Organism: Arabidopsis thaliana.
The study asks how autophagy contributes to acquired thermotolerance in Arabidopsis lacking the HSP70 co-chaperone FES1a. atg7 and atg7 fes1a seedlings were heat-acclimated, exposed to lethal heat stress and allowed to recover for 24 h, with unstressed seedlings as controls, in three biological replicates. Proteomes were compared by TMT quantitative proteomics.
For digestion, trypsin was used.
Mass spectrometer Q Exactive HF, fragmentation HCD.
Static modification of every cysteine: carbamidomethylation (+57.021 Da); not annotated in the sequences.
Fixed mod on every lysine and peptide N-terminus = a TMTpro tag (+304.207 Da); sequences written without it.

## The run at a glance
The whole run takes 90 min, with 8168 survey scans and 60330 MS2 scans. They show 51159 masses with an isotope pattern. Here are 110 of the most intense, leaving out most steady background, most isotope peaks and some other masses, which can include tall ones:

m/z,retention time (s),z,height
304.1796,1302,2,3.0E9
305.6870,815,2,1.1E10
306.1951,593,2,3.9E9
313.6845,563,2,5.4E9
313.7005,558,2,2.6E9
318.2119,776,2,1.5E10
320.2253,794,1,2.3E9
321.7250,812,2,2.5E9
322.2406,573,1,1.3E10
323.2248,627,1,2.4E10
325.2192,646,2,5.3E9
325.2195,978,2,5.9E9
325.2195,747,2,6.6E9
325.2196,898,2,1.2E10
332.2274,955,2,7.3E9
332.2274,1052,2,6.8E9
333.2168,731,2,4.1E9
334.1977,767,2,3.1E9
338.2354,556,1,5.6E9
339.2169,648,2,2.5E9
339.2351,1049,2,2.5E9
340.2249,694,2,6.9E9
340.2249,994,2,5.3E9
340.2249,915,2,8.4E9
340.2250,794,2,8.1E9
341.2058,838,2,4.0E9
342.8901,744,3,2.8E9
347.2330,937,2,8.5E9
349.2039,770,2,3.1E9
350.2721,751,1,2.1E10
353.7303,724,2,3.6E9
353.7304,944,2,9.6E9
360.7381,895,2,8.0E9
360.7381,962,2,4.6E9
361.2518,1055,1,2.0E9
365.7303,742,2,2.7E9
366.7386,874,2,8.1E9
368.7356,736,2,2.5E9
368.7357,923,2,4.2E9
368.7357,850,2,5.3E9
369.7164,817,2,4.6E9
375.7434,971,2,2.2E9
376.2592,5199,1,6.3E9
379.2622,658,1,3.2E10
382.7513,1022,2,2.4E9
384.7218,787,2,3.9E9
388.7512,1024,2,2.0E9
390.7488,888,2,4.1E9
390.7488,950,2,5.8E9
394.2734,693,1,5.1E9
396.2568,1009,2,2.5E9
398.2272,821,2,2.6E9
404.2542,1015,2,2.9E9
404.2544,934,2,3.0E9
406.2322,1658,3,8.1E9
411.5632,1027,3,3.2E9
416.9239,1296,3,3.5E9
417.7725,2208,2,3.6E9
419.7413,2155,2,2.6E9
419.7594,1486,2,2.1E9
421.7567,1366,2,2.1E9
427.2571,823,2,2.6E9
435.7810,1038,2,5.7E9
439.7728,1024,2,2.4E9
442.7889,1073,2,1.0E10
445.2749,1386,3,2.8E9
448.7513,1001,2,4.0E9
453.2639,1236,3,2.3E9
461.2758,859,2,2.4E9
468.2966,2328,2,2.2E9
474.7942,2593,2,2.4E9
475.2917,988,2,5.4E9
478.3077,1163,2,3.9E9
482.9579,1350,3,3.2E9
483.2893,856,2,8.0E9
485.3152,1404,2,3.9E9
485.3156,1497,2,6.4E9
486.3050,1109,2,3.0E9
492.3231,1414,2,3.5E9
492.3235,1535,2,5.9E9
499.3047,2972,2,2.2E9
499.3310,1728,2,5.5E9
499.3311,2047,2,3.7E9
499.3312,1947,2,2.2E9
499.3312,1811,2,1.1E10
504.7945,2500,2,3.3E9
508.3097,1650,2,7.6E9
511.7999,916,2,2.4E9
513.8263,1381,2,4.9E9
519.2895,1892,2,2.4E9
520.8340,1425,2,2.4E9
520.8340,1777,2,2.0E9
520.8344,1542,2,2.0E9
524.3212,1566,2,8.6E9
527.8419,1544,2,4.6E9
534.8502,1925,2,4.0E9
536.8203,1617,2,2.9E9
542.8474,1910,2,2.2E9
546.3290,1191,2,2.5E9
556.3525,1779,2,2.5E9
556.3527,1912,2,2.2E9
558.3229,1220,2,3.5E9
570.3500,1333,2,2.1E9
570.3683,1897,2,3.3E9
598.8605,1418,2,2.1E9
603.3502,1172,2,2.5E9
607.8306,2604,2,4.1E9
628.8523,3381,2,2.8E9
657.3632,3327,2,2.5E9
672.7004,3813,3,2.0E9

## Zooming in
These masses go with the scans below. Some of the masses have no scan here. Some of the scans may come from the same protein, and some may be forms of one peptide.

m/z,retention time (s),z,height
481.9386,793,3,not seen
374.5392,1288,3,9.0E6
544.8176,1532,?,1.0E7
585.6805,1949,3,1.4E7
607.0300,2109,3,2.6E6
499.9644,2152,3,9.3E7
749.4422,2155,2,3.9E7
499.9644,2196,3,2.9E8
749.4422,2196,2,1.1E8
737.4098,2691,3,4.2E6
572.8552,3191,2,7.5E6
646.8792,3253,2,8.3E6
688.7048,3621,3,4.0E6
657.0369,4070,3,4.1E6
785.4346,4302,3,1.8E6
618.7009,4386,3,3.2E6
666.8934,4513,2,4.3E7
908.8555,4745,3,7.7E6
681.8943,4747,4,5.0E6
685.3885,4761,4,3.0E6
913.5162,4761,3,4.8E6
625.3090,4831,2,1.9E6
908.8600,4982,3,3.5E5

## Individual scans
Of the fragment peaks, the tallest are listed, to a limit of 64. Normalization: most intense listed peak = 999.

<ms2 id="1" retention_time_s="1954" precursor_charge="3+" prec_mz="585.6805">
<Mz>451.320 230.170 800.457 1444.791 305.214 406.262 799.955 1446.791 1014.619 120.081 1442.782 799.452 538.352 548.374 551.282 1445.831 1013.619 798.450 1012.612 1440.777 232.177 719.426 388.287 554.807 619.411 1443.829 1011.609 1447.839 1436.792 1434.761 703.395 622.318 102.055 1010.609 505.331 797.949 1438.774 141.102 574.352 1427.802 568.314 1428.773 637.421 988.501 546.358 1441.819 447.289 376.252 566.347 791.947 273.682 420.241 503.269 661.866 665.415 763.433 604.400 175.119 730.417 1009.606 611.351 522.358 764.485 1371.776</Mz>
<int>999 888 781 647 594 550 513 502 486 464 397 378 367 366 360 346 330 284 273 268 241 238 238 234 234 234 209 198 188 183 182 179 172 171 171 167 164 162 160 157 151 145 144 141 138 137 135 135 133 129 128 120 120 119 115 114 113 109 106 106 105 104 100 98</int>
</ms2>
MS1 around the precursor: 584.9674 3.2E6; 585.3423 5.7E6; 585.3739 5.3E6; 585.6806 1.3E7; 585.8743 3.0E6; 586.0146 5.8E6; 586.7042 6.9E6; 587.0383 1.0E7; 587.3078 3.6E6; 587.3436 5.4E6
Matched peaks: y1 451.320, y2 538.352, y3 637.421, b1 376.252, b2 447.289, b7++ 503.269, y3-H2O 619.411, b5-NH3 730.417, b7-NH3 988.501, imm. E 102.055, tag ion 305.214
Peptide: AASGREELVSK
Match confidence: high
Not ruled out: none close
From: Probable protein phosphatase 2C 62 (At4g33500, Q93V88)

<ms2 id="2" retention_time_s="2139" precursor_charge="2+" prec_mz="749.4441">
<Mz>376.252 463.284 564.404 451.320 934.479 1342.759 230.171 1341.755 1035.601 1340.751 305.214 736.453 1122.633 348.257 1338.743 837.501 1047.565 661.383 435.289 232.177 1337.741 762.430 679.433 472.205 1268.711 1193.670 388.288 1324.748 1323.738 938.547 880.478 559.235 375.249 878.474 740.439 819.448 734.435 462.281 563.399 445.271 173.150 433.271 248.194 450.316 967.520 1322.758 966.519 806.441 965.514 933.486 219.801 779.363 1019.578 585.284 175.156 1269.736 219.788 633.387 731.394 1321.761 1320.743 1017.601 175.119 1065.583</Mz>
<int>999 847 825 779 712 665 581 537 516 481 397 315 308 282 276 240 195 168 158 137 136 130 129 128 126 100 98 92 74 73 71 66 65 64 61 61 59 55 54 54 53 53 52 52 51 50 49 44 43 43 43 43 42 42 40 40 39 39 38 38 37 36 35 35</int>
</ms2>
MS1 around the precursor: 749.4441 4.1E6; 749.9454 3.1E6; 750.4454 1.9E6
Matched peaks: y1 451.320, y2 564.404, y3 679.433, y4 736.453, y5 837.501, y6 938.547, y7 1035.601, y8 1122.633, b1 376.252, b2 463.284, b4 661.383, b5 762.430, b6 819.448, b7 934.479, b8 1047.565, b2-H2O 445.271, a1 348.257, a2 435.289, a4 633.387, a5 734.435, p-H2O++ 740.439, int. PTTGD 472.205, int. PTTGDI 585.284, tag ion 305.214
Peptide: ASPTTGDIK
Match confidence: very high
Not ruled out: none close
From: hypothetical protein (AT9943_LOCUS7855, A0A5S9X1S0)

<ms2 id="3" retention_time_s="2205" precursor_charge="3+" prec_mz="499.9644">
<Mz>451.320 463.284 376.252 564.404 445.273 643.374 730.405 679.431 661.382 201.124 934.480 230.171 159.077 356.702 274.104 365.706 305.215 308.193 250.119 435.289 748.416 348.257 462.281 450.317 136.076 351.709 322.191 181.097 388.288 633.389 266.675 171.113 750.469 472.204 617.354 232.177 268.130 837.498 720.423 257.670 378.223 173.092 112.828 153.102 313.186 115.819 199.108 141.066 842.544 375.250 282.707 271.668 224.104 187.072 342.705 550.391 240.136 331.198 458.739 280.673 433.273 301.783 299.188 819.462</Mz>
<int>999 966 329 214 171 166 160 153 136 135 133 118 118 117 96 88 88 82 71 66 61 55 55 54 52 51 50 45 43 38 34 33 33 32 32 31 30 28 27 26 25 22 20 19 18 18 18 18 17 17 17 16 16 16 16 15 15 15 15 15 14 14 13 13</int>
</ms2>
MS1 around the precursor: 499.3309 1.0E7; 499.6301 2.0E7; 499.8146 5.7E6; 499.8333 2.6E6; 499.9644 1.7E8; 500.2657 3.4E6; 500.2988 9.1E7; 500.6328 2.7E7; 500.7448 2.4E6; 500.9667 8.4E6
Matched peaks: y1 451.320, y2 564.404, y2++ 282.707, y3 679.431, y4 750.469, y5 837.498, b1 376.252, b2 463.284, b4 661.382, b5 748.416, b6 819.462, b7 934.480, b2-H2O 445.273, b4-H2O 643.374, b5-H2O 730.405, a1 348.257, a2 435.289, a4 633.389, a5 720.423, int. SA-H2O 141.066, int. SA 159.077, int. PT-CO 171.113, int. PT-H2O 181.097, int. AD 187.072, int. PT 199.108, int. SAD 274.104, int. PTSAD 472.204, tag ion 305.215
Peptide: ASPTSADIK
Match confidence: very high
Not ruled out: none close
From: hypothetical protein (AT9943_LOCUS7855, A0A5S9X1S0)

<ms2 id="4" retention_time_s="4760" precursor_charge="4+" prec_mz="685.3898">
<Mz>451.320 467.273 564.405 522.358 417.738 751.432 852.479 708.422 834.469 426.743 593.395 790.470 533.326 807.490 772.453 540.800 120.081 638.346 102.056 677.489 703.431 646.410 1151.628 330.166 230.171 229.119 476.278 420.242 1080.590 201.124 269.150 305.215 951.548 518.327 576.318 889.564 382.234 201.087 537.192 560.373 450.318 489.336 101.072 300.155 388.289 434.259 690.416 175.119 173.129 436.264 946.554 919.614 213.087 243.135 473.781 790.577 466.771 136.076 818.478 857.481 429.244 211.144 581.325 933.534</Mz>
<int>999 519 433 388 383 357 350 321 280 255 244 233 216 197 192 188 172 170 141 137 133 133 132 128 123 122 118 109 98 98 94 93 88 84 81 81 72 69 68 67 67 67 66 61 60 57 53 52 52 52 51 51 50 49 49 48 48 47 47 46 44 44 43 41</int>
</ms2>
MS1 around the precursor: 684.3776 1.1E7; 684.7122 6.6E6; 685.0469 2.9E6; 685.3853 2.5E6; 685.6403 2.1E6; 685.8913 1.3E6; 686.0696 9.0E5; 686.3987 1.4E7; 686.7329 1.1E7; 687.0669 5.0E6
Matched peaks: y1 451.320, y2 564.405, y3 677.489, y4 790.577, y5 919.614, b1 420.242, b2 533.326, b3 646.410, b4 703.431, b5 790.470, b7 946.554, y12-H2O++ 852.479, b5-H2O 772.453, imm. Q 101.072, imm. E 102.056, tag ion 305.215
Peptide: DILGSVGAETEDSQIELLLK
Match confidence: very high
Not ruled out: none close
From: hypothetical protein (AT9943_LOCUS7855, A0A5S9X1S0)

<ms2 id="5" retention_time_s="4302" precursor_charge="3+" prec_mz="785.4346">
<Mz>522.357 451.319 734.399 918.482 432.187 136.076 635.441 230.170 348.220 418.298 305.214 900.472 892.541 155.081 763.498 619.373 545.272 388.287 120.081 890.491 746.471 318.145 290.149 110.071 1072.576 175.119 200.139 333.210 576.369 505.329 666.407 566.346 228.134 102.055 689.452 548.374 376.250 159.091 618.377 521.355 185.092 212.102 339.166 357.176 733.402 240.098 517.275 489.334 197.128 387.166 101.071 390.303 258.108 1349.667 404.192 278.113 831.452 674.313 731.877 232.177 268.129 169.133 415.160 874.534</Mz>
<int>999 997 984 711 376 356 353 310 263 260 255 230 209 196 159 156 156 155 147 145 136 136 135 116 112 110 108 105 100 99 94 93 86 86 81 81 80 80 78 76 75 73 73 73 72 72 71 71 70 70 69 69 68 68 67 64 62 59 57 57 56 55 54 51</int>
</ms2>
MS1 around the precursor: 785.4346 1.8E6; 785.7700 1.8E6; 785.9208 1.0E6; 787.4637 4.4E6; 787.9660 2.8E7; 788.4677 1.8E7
Matched peaks: y1 451.319, y2 522.357, y3 635.441, y4 763.498, y5 892.541, b1 418.298, b2 505.329, b3 619.373, b4 734.399, b5 831.452, b6 918.482, b10 1349.667, y4-NH3 746.471, y5-H2O 874.534, b6-H2O 900.472, a1 390.303, a6 890.491, int. PG 155.081, int. PS 185.092, int. NI-CO 200.139, int. NI 228.134, int. EQ-H2O 240.098, int. EQ 258.108, int. YN 278.113, int. PGY 318.145, int. PSPG 339.166, int. NIE 357.176, int. PGYN 432.187, int. PGYNI 545.272, int. PGYNIE 674.313, imm. Q 101.071, imm. E 102.055, imm. Y 136.076, tag ion 305.214
Peptide: LSNDPSPGYNIEQLAK
Match confidence: very high
Not ruled out: none close
From: Glycoprotease 2 (GCP2, A0A7G2F056)

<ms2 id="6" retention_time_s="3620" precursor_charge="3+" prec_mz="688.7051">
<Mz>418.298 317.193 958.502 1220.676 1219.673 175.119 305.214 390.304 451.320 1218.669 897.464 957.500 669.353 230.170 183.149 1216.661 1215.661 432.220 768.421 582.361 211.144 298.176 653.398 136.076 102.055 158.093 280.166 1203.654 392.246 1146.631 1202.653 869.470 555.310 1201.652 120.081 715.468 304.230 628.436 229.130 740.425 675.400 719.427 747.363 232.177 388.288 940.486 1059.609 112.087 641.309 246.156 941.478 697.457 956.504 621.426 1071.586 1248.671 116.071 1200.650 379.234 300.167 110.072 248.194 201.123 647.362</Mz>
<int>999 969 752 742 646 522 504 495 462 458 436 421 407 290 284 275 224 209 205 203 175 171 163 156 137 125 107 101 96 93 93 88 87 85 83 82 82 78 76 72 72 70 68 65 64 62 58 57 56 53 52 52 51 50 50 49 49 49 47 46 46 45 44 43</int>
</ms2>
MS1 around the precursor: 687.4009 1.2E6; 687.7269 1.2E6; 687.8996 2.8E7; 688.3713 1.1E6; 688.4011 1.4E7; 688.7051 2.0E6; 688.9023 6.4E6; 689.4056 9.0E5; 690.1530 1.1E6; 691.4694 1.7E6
Matched peaks: y1 451.320, y2 582.361, y3 653.398, y5 869.470, y6 956.504, b1 392.246, b2 555.310, b3 669.353, b4 768.421, b5 897.464, a4 740.425, imm. E 102.055, imm. Y 136.076, tag ion 305.214, y6 iso1 957.500
Peptide: SYNVEPLSSEAMK picked at isotope +1
Match confidence: very high
Not ruled out: none close
From: Probable protein phosphatase 2C 62 (At4g33500, Q93V88)

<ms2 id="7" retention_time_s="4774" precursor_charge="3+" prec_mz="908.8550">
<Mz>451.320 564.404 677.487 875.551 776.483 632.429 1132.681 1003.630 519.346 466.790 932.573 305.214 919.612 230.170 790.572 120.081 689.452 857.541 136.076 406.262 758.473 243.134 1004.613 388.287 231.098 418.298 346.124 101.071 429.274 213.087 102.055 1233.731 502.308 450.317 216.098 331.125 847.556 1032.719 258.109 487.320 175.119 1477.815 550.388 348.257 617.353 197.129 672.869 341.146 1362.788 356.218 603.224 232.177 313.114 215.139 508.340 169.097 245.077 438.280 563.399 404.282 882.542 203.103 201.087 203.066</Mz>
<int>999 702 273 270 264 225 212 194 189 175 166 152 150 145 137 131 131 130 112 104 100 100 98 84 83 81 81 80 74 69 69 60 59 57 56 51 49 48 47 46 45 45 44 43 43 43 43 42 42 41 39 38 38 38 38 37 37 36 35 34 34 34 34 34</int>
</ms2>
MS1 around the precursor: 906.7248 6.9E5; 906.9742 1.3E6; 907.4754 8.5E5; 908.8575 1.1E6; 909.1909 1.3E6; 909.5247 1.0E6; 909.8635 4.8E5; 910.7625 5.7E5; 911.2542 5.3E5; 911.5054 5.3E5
Matched peaks: y1 451.320, y2 564.404, y3 677.487, y4 790.572, y5 919.612, b1 406.262, b2 519.346, b3 632.429, b4 689.452, b5 776.483, b6 875.551, b7 932.573, y6-NH3++ 508.340, b5-H2O 758.473, b6-H2O 857.541, a6 847.556, int. AE 201.087, int. DS 203.066, int. ET-CO 203.103, int. ET-H2O 213.087, int. IE-CO 215.139, int. SQ 216.098, int. ET 231.098, int. IE 243.134, int. ED 245.077, int. GAE 258.109, int. DSQ-H2O 313.114, int. DSQ 331.125, int. TED 346.124, int. IEL 356.218, imm. Q 101.071, imm. E 102.055, tag ion 305.214
Peptide: TILGSVGAETEDSQIELLLK
Match confidence: very high
Not ruled out: none close
From: hypothetical protein (AT9943_LOCUS7855, A0A5S9X1S0)

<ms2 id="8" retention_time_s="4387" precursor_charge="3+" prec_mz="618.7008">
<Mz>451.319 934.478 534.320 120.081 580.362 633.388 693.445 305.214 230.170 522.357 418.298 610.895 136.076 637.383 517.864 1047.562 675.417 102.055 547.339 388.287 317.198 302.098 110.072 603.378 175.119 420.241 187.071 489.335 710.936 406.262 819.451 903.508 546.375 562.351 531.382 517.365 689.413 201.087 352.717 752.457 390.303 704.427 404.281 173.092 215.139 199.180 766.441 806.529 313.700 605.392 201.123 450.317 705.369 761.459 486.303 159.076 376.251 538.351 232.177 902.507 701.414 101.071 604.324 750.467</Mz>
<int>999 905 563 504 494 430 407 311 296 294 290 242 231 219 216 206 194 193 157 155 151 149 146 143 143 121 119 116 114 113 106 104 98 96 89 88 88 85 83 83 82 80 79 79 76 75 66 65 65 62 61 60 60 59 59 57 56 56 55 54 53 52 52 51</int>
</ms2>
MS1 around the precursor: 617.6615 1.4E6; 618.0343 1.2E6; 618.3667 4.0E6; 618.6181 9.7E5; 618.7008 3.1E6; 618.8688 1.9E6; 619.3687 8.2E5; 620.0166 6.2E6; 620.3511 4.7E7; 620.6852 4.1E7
Matched peaks: y1 451.319, y2 580.362, y3 693.445, y4 806.529, b1 406.262, b2 534.320, b3 633.388, b4 704.427, b5 819.451, b6 934.478, b7 1047.562, y2-H2O 562.351, a3 605.392, int. AD-CO 159.076, int. AD 187.071, int. ADD 302.098, imm. Q 101.071, imm. E 102.055, tag ion 305.214
Peptide: TQVADDLILEK picked at isotope +1
Match confidence: very high
Not ruled out: none close
From: Delta-1-pyrroline-5-carboxylate synthase B (P5CSB, P54888)

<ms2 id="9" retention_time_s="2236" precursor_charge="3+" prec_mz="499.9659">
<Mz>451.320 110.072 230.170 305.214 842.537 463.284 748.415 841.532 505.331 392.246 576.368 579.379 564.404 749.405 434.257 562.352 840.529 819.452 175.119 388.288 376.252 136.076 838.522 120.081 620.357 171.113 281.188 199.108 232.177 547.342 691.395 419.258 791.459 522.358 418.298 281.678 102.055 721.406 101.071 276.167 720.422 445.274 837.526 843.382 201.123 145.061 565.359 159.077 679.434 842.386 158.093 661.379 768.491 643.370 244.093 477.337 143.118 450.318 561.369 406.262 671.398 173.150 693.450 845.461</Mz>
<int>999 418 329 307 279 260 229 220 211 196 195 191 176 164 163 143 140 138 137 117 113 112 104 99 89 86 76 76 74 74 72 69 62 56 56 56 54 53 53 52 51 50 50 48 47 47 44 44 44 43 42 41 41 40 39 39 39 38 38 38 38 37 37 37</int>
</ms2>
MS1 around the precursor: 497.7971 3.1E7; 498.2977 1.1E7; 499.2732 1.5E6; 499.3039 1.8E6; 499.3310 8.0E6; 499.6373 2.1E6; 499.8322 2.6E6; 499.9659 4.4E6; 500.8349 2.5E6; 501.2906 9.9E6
The same precursor as scan 3. The peaks in common include scan 3's b1, b2, b4, b5, b6, y1, y2 and y3.
Matched peaks: y1 451.320, y2 564.404, y3 679.434, y5++ 419.258, b1 376.252, b2 463.284, b4 661.379, b5 748.415, b6 819.452, b2-H2O 445.274, b4-H2O 643.370, a5 720.422, a6 791.459, tag ion 305.214
Peptide: ASPTSADIK
Match confidence: high
Not ruled out: none close
From: hypothetical protein (AT9943_LOCUS7855, A0A5S9X1S0)

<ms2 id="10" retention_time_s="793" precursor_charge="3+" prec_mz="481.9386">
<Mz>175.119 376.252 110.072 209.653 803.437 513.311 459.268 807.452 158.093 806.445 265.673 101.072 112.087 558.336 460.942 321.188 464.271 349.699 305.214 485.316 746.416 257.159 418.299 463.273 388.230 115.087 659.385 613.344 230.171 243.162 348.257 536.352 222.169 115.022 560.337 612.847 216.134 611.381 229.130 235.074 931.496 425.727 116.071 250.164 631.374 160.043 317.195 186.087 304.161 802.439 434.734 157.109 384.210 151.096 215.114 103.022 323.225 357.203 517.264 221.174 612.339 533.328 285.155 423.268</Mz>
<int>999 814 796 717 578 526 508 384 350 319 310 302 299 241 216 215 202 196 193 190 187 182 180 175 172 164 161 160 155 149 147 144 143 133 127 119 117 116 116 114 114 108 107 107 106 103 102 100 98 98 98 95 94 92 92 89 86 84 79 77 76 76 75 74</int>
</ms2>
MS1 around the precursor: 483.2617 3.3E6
Matched peaks: y1 175.119, y3 317.195, y4 388.230, y5 459.268, y6 558.336, y7 659.385, y8 746.416, y9 803.437, y10 931.496, b1 376.252, b2 513.311, b2++ 257.159, b3++ 321.188, b4++ 349.699, y1-H2O 157.109, y1-NH3 158.093, y2-NH3 229.130, b5-H2O++ 384.210, b6-H2O++ 434.734, a1 348.257, a2 485.316, int. QG 186.087, int. AAAA 285.155, imm. Q 101.072, imm. H 110.072, imm. R-NH3 112.087, tag ion 305.214
Peptide: AHQGSTVAAAAR
Match confidence: very high
Not ruled out: none close
From: At4g17810 (ZP1, Q6NNI6)

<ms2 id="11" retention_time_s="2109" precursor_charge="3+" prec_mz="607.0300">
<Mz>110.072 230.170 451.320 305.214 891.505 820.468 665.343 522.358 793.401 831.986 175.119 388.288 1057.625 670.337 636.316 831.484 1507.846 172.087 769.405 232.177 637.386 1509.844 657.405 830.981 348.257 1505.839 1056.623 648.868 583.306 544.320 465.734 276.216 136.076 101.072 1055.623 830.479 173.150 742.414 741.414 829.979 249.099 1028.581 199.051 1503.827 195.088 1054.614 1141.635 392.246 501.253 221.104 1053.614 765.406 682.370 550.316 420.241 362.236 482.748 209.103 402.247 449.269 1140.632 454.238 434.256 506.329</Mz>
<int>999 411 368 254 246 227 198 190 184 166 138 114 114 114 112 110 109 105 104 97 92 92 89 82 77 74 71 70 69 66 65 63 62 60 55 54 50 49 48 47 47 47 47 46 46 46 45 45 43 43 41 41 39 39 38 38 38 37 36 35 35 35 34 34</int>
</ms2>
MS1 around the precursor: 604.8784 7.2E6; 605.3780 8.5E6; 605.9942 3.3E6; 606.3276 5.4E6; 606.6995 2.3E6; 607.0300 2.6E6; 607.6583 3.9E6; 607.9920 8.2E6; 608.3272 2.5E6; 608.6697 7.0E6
Matched peaks: y1 451.320, y2 522.358, y3 637.386, b1 392.246, b3 636.316, b6++ 648.868, tag ion 305.214
Peptide: SEDKIDAK picked at isotope +1
Match confidence: moderate
Not ruled out: none close
From: Probable protein phosphatase 2C 62 (At4g33500, Q93V88), if the peptide is right

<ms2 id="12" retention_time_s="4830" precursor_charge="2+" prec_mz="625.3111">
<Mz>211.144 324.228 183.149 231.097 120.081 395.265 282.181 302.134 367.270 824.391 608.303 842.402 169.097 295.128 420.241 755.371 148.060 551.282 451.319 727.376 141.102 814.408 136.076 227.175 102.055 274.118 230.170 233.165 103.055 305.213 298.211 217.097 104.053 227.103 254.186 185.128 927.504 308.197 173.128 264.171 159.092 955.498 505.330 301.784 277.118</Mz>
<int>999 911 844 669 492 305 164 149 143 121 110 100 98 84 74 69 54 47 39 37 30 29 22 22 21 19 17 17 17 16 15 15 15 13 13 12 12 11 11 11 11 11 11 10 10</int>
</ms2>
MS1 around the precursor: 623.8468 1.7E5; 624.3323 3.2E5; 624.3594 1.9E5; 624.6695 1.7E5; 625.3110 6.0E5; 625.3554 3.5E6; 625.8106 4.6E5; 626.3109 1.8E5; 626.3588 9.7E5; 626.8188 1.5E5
Matched peaks: y1 148.060, y2 295.128, b1 420.241, b2 551.282, b3 608.303, b4 755.371, b5 842.402, y2-H2O 277.118, b5-H2O 824.391, a4 727.376, a5 814.408, imm. E 102.055, imm. M 104.053, imm. F 120.081, tag ion 305.213
Peptide: DMGFSLFE
Match confidence: high
Not ruled out: none close
From: hypothetical protein (AT9943_LOCUS7855, A0A5S9X1S0) (or a close relative)

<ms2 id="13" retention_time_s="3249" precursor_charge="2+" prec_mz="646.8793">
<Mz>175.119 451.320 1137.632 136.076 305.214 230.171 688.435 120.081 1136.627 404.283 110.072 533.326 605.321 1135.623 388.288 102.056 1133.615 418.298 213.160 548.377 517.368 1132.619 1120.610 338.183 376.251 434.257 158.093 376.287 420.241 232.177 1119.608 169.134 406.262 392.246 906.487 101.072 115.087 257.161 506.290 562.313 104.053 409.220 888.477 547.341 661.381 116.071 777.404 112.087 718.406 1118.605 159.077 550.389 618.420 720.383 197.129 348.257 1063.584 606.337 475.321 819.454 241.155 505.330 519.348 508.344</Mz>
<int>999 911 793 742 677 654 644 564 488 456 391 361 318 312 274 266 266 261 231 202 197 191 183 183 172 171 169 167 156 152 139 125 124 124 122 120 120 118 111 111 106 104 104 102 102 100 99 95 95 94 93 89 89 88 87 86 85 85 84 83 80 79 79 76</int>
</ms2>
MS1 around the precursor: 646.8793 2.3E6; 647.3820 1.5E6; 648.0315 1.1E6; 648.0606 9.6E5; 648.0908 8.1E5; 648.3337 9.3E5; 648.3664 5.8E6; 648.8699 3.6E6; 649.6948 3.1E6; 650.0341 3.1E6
Matched peaks: y1 175.119, y6 688.435, b1 376.251, b3 605.321, b4 718.406, b5 819.454, b6 906.487, y1-NH3 158.093, y2-NH3 257.161, b6-H2O 888.477, a1 348.257, imm. R-NH3 112.087, tag ion 305.214
Peptide: ANDLTSIVR
Match confidence: very high
Not ruled out: none close
From: Probable prolyl 4-hydroxylase 10 (P4H10, F4JZ24)

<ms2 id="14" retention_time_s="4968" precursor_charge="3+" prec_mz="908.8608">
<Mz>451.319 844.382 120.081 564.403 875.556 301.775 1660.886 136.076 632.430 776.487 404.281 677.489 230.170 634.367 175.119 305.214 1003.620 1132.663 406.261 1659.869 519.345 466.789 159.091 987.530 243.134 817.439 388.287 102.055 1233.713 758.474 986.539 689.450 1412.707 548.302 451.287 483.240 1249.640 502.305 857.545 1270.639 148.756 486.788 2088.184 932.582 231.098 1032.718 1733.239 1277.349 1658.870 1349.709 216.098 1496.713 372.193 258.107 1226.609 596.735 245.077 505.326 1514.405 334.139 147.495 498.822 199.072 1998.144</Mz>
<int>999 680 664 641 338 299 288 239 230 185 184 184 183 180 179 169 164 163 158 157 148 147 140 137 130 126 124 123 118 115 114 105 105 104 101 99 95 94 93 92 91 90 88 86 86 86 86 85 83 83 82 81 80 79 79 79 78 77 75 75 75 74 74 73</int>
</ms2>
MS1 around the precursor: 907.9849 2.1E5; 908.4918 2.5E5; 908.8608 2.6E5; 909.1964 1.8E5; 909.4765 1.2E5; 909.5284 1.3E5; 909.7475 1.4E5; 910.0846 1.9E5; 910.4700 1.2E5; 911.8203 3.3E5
Same precursor as scan 7, but 3 min later. Shared peaks include scan 7's b3, b4, b5, b6, b7, y1, y2 and y3.
Matched peaks: y1 451.319, y2 564.403, y3 677.489, y6 1032.718, b1 406.261, b2 519.345, b3 632.430, b4 689.450, b5 776.487, b6 875.556, b7 932.582, b8 1003.620, b9 1132.663, b10 1233.713, b5-H2O 758.474, b6-H2O 857.545, int. GAE 258.107, imm. E 102.055, tag ion 305.214
Peptide: TILGSVGAETEDSQIELLLK
Match confidence: very high
Not ruled out: none close
From: hypothetical protein (AT9943_LOCUS7855, A0A5S9X1S0)

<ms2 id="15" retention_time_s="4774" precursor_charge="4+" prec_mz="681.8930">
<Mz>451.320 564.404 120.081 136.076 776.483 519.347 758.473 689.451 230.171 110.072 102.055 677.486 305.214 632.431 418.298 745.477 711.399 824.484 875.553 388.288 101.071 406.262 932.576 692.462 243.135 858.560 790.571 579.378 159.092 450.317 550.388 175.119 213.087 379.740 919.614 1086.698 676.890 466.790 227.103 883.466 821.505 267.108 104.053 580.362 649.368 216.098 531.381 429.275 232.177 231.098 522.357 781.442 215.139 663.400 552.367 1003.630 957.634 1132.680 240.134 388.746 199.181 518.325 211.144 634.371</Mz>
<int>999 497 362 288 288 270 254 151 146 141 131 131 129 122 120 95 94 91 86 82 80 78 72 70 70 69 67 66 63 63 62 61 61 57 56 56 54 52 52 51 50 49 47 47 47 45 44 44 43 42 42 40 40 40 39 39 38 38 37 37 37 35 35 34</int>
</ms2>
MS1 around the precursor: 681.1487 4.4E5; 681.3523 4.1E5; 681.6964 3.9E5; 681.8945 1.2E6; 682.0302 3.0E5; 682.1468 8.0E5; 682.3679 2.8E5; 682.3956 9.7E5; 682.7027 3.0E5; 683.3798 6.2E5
Same neutral mass as scan 7, at another charge and at about the same time. The peaks in common include scan 7's b5, b6, b7, y1, y2, y3, y4 and y5.
Matched peaks: y1 451.320, y2 564.404, y3 677.486, y4 790.571, y5 919.614, b1 406.262, b2 519.347, b3 632.431, b4 689.451, b5 776.483, b6 875.553, b7 932.576, b5-H2O 758.473, int. ET-H2O 213.087, int. IE-CO 215.139, int. SQ 216.098, int. ET 231.098, int. IE 243.135, imm. Q 101.071, imm. E 102.055, tag ion 305.214
Peptide: TILGSVGAETEDSQIELLLK
Match confidence: very high
Not ruled out: none close
From: hypothetical protein (AT9943_LOCUS7855, A0A5S9X1S0)

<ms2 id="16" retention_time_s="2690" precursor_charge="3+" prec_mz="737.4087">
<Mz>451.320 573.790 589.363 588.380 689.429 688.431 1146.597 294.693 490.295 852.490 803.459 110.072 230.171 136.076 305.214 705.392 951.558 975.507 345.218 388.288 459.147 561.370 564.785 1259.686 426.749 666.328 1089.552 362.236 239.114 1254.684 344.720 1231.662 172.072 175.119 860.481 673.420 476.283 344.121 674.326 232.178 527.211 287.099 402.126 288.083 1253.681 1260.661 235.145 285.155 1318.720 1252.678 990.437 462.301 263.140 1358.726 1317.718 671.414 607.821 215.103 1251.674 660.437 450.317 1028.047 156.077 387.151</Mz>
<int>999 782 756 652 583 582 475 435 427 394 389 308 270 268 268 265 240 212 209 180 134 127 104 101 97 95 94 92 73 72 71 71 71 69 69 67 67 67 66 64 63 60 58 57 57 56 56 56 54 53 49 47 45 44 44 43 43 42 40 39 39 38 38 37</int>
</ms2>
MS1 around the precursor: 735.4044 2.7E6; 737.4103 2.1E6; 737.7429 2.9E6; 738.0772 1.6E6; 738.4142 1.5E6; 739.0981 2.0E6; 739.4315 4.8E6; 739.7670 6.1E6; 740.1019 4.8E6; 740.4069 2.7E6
Matched peaks: y1 451.320, y2 588.380, y2++ 294.693, y3 689.429, y3++ 345.218, y4 852.490, y4++ 426.749, y5 951.558, y5++ 476.283, b1 362.236, b2 490.295, b3 589.363, b4 688.431, b5 803.459, b6 860.481, b7 975.507, b8 1089.552, b11 1358.726, y3-H2O 671.414, a2 462.301, a3 561.370, a4 660.437, int. NG 172.072, int. VD 215.103, int. VY-CO 235.145, int. TH 239.114, int. VY 263.140, int. NGI 285.155, int. GDN 287.099, int. DGD 288.083, int. GDNG 344.121, int. VDGD 387.151, int. DGDN 402.126, imm. H 110.072, imm. Y 136.076, tag ion 305.214
Peptide: GQVVDGDNGIVYTHK
Match confidence: very high
Not ruled out: none close
From: Delta-1-pyrroline-5-carboxylate synthase B (P5CSB, P54888)

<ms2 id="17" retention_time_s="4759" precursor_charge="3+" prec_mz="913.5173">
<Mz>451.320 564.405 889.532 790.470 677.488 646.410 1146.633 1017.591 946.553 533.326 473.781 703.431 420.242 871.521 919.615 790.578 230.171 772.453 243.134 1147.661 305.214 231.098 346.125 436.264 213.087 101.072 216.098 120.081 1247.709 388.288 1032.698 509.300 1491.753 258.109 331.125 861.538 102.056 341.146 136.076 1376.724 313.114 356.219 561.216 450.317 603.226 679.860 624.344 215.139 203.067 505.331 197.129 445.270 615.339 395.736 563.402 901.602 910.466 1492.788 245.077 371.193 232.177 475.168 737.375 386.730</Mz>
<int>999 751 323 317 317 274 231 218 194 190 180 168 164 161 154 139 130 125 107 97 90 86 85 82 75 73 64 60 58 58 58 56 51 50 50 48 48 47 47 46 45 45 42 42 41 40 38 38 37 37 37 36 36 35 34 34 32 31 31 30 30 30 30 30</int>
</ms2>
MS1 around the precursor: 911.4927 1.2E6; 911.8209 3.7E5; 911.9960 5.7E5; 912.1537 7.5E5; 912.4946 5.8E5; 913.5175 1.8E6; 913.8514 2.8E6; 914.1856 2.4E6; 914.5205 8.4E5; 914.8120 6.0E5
Same neutral mass as scan 4, at another charge and at about the same time. The peaks in common include that scan's b4, b5, b7, y1, y2, y3, y4 and y5.
Matched peaks: y1 451.320, y2 564.405, y3 677.488, y4 790.578, y5 919.615, y6 1032.698, b1 420.242, b2 533.326, b3 646.410, b4 703.431, b5 790.470, b6 889.532, b7 946.553, b8 1017.591, b9 1146.633, b11 1376.724, b12 1491.753, y5-H2O 901.602, b5-H2O 772.453, b6-H2O 871.521, a2 505.331, a6 861.538, int. DS 203.067, int. ET-H2O 213.087, int. IE-CO 215.139, int. SQ 216.098, int. ET 231.098, int. IE 243.134, int. ED 245.077, int. GAE 258.109, int. DSQ-H2O 313.114, int. DSQ 331.125, int. TED 346.125, int. IEL 356.219, int. QIE 371.193, int. ETED 475.168, imm. Q 101.072, imm. E 102.056, tag ion 305.214
Peptide: DILGSVGAETEDSQIELLLK
Match confidence: very high
Not ruled out: none close
From: hypothetical protein (AT9943_LOCUS7855, A0A5S9X1S0)

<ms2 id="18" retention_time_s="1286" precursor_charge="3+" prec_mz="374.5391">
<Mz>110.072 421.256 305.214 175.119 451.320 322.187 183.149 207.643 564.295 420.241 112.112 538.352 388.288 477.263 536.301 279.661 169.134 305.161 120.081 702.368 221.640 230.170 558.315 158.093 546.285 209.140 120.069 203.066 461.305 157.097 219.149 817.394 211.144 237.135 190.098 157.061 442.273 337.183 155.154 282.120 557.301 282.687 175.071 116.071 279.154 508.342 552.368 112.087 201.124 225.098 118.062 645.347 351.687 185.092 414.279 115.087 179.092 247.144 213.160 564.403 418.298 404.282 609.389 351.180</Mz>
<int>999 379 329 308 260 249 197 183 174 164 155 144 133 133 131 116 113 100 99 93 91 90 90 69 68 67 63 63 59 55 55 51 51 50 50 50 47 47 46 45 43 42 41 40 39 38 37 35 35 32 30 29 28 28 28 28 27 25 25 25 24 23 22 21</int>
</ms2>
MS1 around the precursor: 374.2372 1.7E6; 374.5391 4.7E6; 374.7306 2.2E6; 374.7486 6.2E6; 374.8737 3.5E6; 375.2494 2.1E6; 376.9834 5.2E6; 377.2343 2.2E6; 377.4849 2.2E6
Matched peaks: y1 175.119, y2 322.187, y3 421.256, y4 558.315, y4++ 279.661, y5 645.347, y6 702.368, y6++ 351.687, b1 420.241, b2 477.263, b3 564.295, b4++ 351.180, y1-NH3 158.093, y2-NH3 305.161, b3-H2O 546.285, a3 536.301, int. HV-CO 209.140, int. VF-CO 219.149, int. SH 225.098, int. HV 237.135, int. VF 247.144, int. GSH 282.120, imm. H 110.072, imm. R-NH3 112.087, imm. F 120.081, tag ion 305.214
Peptide: DGSHVFR
Match confidence: very high
Not ruled out: none close
From: Probable protein phosphatase 2C 62 (At4g33500, Q93V88)

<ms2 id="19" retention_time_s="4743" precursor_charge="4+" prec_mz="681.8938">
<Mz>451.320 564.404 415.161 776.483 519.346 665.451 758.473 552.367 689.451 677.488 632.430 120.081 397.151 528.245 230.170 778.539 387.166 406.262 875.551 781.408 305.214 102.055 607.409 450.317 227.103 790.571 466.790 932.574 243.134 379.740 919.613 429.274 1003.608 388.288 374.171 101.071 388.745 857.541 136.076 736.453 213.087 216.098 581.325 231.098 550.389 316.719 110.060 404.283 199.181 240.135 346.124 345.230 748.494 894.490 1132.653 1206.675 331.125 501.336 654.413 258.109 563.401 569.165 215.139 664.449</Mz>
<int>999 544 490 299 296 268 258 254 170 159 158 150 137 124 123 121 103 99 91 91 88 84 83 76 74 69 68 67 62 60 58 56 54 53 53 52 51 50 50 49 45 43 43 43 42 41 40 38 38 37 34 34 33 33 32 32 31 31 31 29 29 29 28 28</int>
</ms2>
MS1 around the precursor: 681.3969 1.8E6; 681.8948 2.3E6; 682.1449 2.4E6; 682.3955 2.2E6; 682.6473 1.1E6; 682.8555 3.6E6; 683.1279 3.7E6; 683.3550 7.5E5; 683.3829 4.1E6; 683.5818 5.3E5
Same neutral mass as scan 7, at another charge. The peaks in common include that scan's b5, b6, b7, y1, y2, y3, y4 and y5.
Matched peaks: y1 451.320, y2 564.404, y3 677.488, y4 790.571, y5 919.613, b1 406.262, b2 519.346, b3 632.430, b4 689.451, b5 776.483, b6 875.551, b7 932.574, b8 1003.608, b9 1132.653, b2-H2O 501.336, b5-H2O 758.473, b6-H2O 857.541, a5 748.494, int. ET-H2O 213.087, int. IE-CO 215.139, int. SQ 216.098, int. ET 231.098, int. IE 243.134, int. GAE 258.109, int. DSQ 331.125, int. TED 346.124, imm. Q 101.071, imm. E 102.055, tag ion 305.214
Peptide: TILGSVGAETEDSQIELLLK
Match confidence: very high
Not ruled out: none close
From: hypothetical protein (AT9943_LOCUS7855, A0A5S9X1S0)

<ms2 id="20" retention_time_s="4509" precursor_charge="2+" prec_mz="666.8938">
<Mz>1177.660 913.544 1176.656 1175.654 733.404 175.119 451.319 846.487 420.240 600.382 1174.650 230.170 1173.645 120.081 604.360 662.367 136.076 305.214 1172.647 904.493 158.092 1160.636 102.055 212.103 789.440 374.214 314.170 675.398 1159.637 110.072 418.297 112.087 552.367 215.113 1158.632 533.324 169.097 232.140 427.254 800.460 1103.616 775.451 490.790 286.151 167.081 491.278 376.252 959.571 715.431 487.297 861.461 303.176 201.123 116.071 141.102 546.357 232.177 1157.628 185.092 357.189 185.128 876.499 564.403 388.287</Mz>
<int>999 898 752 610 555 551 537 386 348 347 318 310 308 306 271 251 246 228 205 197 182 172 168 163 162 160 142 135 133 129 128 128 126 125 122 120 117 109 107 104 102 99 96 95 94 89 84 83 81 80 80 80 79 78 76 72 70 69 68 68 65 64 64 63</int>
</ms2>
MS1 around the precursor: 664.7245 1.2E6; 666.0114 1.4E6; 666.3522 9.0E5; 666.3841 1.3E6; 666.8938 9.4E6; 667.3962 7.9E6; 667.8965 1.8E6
Matched peaks: y1 175.119, y2 232.140, y3 303.176, y4 374.214, y5 487.297, y6 600.382, y8 800.460, y9 913.544, b1 420.240, b2 533.324, b3 604.360, b4 733.404, b5 846.487, b6 959.571, y1-NH3 158.092, y2-NH3 215.113, y3-NH3 286.151, y4-NH3 357.189, int. LAE 314.170, int. LAEL 427.254, imm. E 102.055, imm. R-NH3 112.087, tag ion 305.214
Peptide: DLAELIAAGR
Match confidence: very high
Not ruled out: none close
From: hypothetical protein (AT9943_LOCUS7855, A0A5S9X1S0) (or a close relative)

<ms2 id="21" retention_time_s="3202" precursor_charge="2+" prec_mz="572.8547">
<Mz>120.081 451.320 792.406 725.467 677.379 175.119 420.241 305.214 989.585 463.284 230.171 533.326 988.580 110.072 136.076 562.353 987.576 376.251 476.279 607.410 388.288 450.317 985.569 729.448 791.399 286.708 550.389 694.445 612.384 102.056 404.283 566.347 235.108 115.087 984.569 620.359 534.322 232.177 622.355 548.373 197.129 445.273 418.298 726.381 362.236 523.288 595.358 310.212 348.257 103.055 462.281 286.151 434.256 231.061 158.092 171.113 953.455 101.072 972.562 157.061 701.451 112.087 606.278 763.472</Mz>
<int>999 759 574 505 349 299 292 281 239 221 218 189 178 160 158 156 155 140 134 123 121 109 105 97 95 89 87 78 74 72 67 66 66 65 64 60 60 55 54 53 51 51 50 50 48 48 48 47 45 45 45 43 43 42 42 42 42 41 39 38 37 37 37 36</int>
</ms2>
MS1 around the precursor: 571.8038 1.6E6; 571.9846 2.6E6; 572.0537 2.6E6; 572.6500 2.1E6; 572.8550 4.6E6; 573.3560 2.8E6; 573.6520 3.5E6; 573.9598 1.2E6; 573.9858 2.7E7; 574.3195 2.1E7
Matched peaks: y1 175.119, y5 612.384, y6 725.467, b1 420.241, b2 533.326, b4 729.448, y1-NH3 158.092, y2-NH3 286.151, y5-NH3 595.358, a4 701.451, imm. Q 101.072, imm. R-NH3 112.087, tag ion 305.214
Peptide: DLPVLQR
Match confidence: high
Not ruled out: none close
From: Delta-1-pyrroline-5-carboxylate synthase B (P5CSB, P54888)

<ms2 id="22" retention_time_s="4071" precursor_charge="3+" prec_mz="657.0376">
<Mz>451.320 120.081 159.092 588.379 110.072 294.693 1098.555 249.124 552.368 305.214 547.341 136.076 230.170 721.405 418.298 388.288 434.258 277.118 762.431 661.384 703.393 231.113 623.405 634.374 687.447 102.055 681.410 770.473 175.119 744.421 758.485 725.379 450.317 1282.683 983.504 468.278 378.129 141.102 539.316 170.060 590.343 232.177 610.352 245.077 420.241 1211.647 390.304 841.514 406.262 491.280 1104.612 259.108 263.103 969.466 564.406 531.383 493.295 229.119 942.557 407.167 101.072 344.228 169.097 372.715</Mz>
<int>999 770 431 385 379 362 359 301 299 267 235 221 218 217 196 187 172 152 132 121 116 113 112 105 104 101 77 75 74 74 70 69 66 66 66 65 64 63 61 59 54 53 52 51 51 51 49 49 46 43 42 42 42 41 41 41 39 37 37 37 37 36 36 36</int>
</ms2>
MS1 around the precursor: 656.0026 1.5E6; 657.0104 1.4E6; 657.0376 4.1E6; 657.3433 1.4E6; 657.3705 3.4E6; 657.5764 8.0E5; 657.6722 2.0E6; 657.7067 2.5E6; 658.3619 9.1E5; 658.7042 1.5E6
Matched peaks: y1 451.320, y2 588.379, y2++ 294.693, y3 687.447, y3++ 344.228, y4 758.485, b1 418.298, b2 547.341, b3 634.374, b4 721.405, b6 983.504, b4-H2O 703.393, a1 390.304, int. DL 229.119, int. FD 263.103, int. FDD 378.129, imm. E 102.055, imm. H 110.072, imm. F 120.081, tag ion 305.214
Peptide: IESSFDDLAVHK
Match confidence: very high
Not ruled out: none close
From: AUGMIN subunit 2 (AUG2, O48767)

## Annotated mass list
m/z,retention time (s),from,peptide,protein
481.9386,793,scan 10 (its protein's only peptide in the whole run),AHQGSTVAAAAR,ZP1 (rests on one peptide)
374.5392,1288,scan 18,DGSHVFR,At4g33500
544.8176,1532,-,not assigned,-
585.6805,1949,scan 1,AASGREELVSK,At4g33500
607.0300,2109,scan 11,SEDKIDAK picked at isotope +1 (uncertain),"At4g33500, if the peptide is right"
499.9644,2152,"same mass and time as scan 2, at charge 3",ASPTTGDIK,hypothetical protein (A0A5S9X1S0)
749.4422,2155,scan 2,ASPTTGDIK,hypothetical protein (A0A5S9X1S0)
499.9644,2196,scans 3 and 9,ASPTSADIK,hypothetical protein (A0A5S9X1S0)
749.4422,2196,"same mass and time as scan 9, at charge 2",ASPTSADIK,hypothetical protein (A0A5S9X1S0)
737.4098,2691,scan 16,GQVVDGDNGIVYTHK,P5CSB
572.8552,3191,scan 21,DLPVLQR,P5CSB
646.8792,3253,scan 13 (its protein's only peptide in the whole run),ANDLTSIVR,P4H10 (rests on one peptide)
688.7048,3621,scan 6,SYNVEPLSSEAMK picked at isotope +1,At4g33500
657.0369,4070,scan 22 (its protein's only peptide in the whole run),IESSFDDLAVHK,AUG2 (rests on one peptide)
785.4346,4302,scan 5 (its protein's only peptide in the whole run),LSNDPSPGYNIEQLAK,GCP2 (rests on one peptide)
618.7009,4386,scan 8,TQVADDLILEK picked at isotope +1,P5CSB
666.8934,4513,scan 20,DLAELIAAGR,hypothetical protein (A0A5S9X1S0) (or a close relative)
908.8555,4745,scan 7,TILGSVGAETEDSQIELLLK,hypothetical protein (A0A5S9X1S0)
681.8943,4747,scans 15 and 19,TILGSVGAETEDSQIELLLK,hypothetical protein (A0A5S9X1S0)
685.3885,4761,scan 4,DILGSVGAETEDSQIELLLK,hypothetical protein (A0A5S9X1S0)
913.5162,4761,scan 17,DILGSVGAETEDSQIELLLK,hypothetical protein (A0A5S9X1S0)
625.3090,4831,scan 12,DMGFSLFE,hypothetical protein (A0A5S9X1S0) (or a close relative)
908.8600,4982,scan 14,TILGSVGAETEDSQIELLLK,hypothetical protein (A0A5S9X1S0)

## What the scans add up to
- Scans 1, 6 and 18: 3 peptides of Probable protein phosphatase 2C 62 (At4g33500, Q93V88). These scans cover residues 81-87, 221-233 and 467-477 of its 724 residues. Scan 11 may belong here too.
- Scans 2, 3, 4, 7, 9, 12, 14, 15, 17, 19 and 20: 6 peptides of hypothetical protein (AT9943_LOCUS7855, A0A5S9X1S0). These scans cover residues 16-44, 50-59, 108-115 and 187-215 of its 286 residues. 2 of the peptides could also come from a close relative.
- Scans 8, 16 and 21: 3 peptides of Delta-1-pyrroline-5-carboxylate synthase B (P5CSB, P54888). These scans cover residues 390-400 and 697-718 of its 726 residues.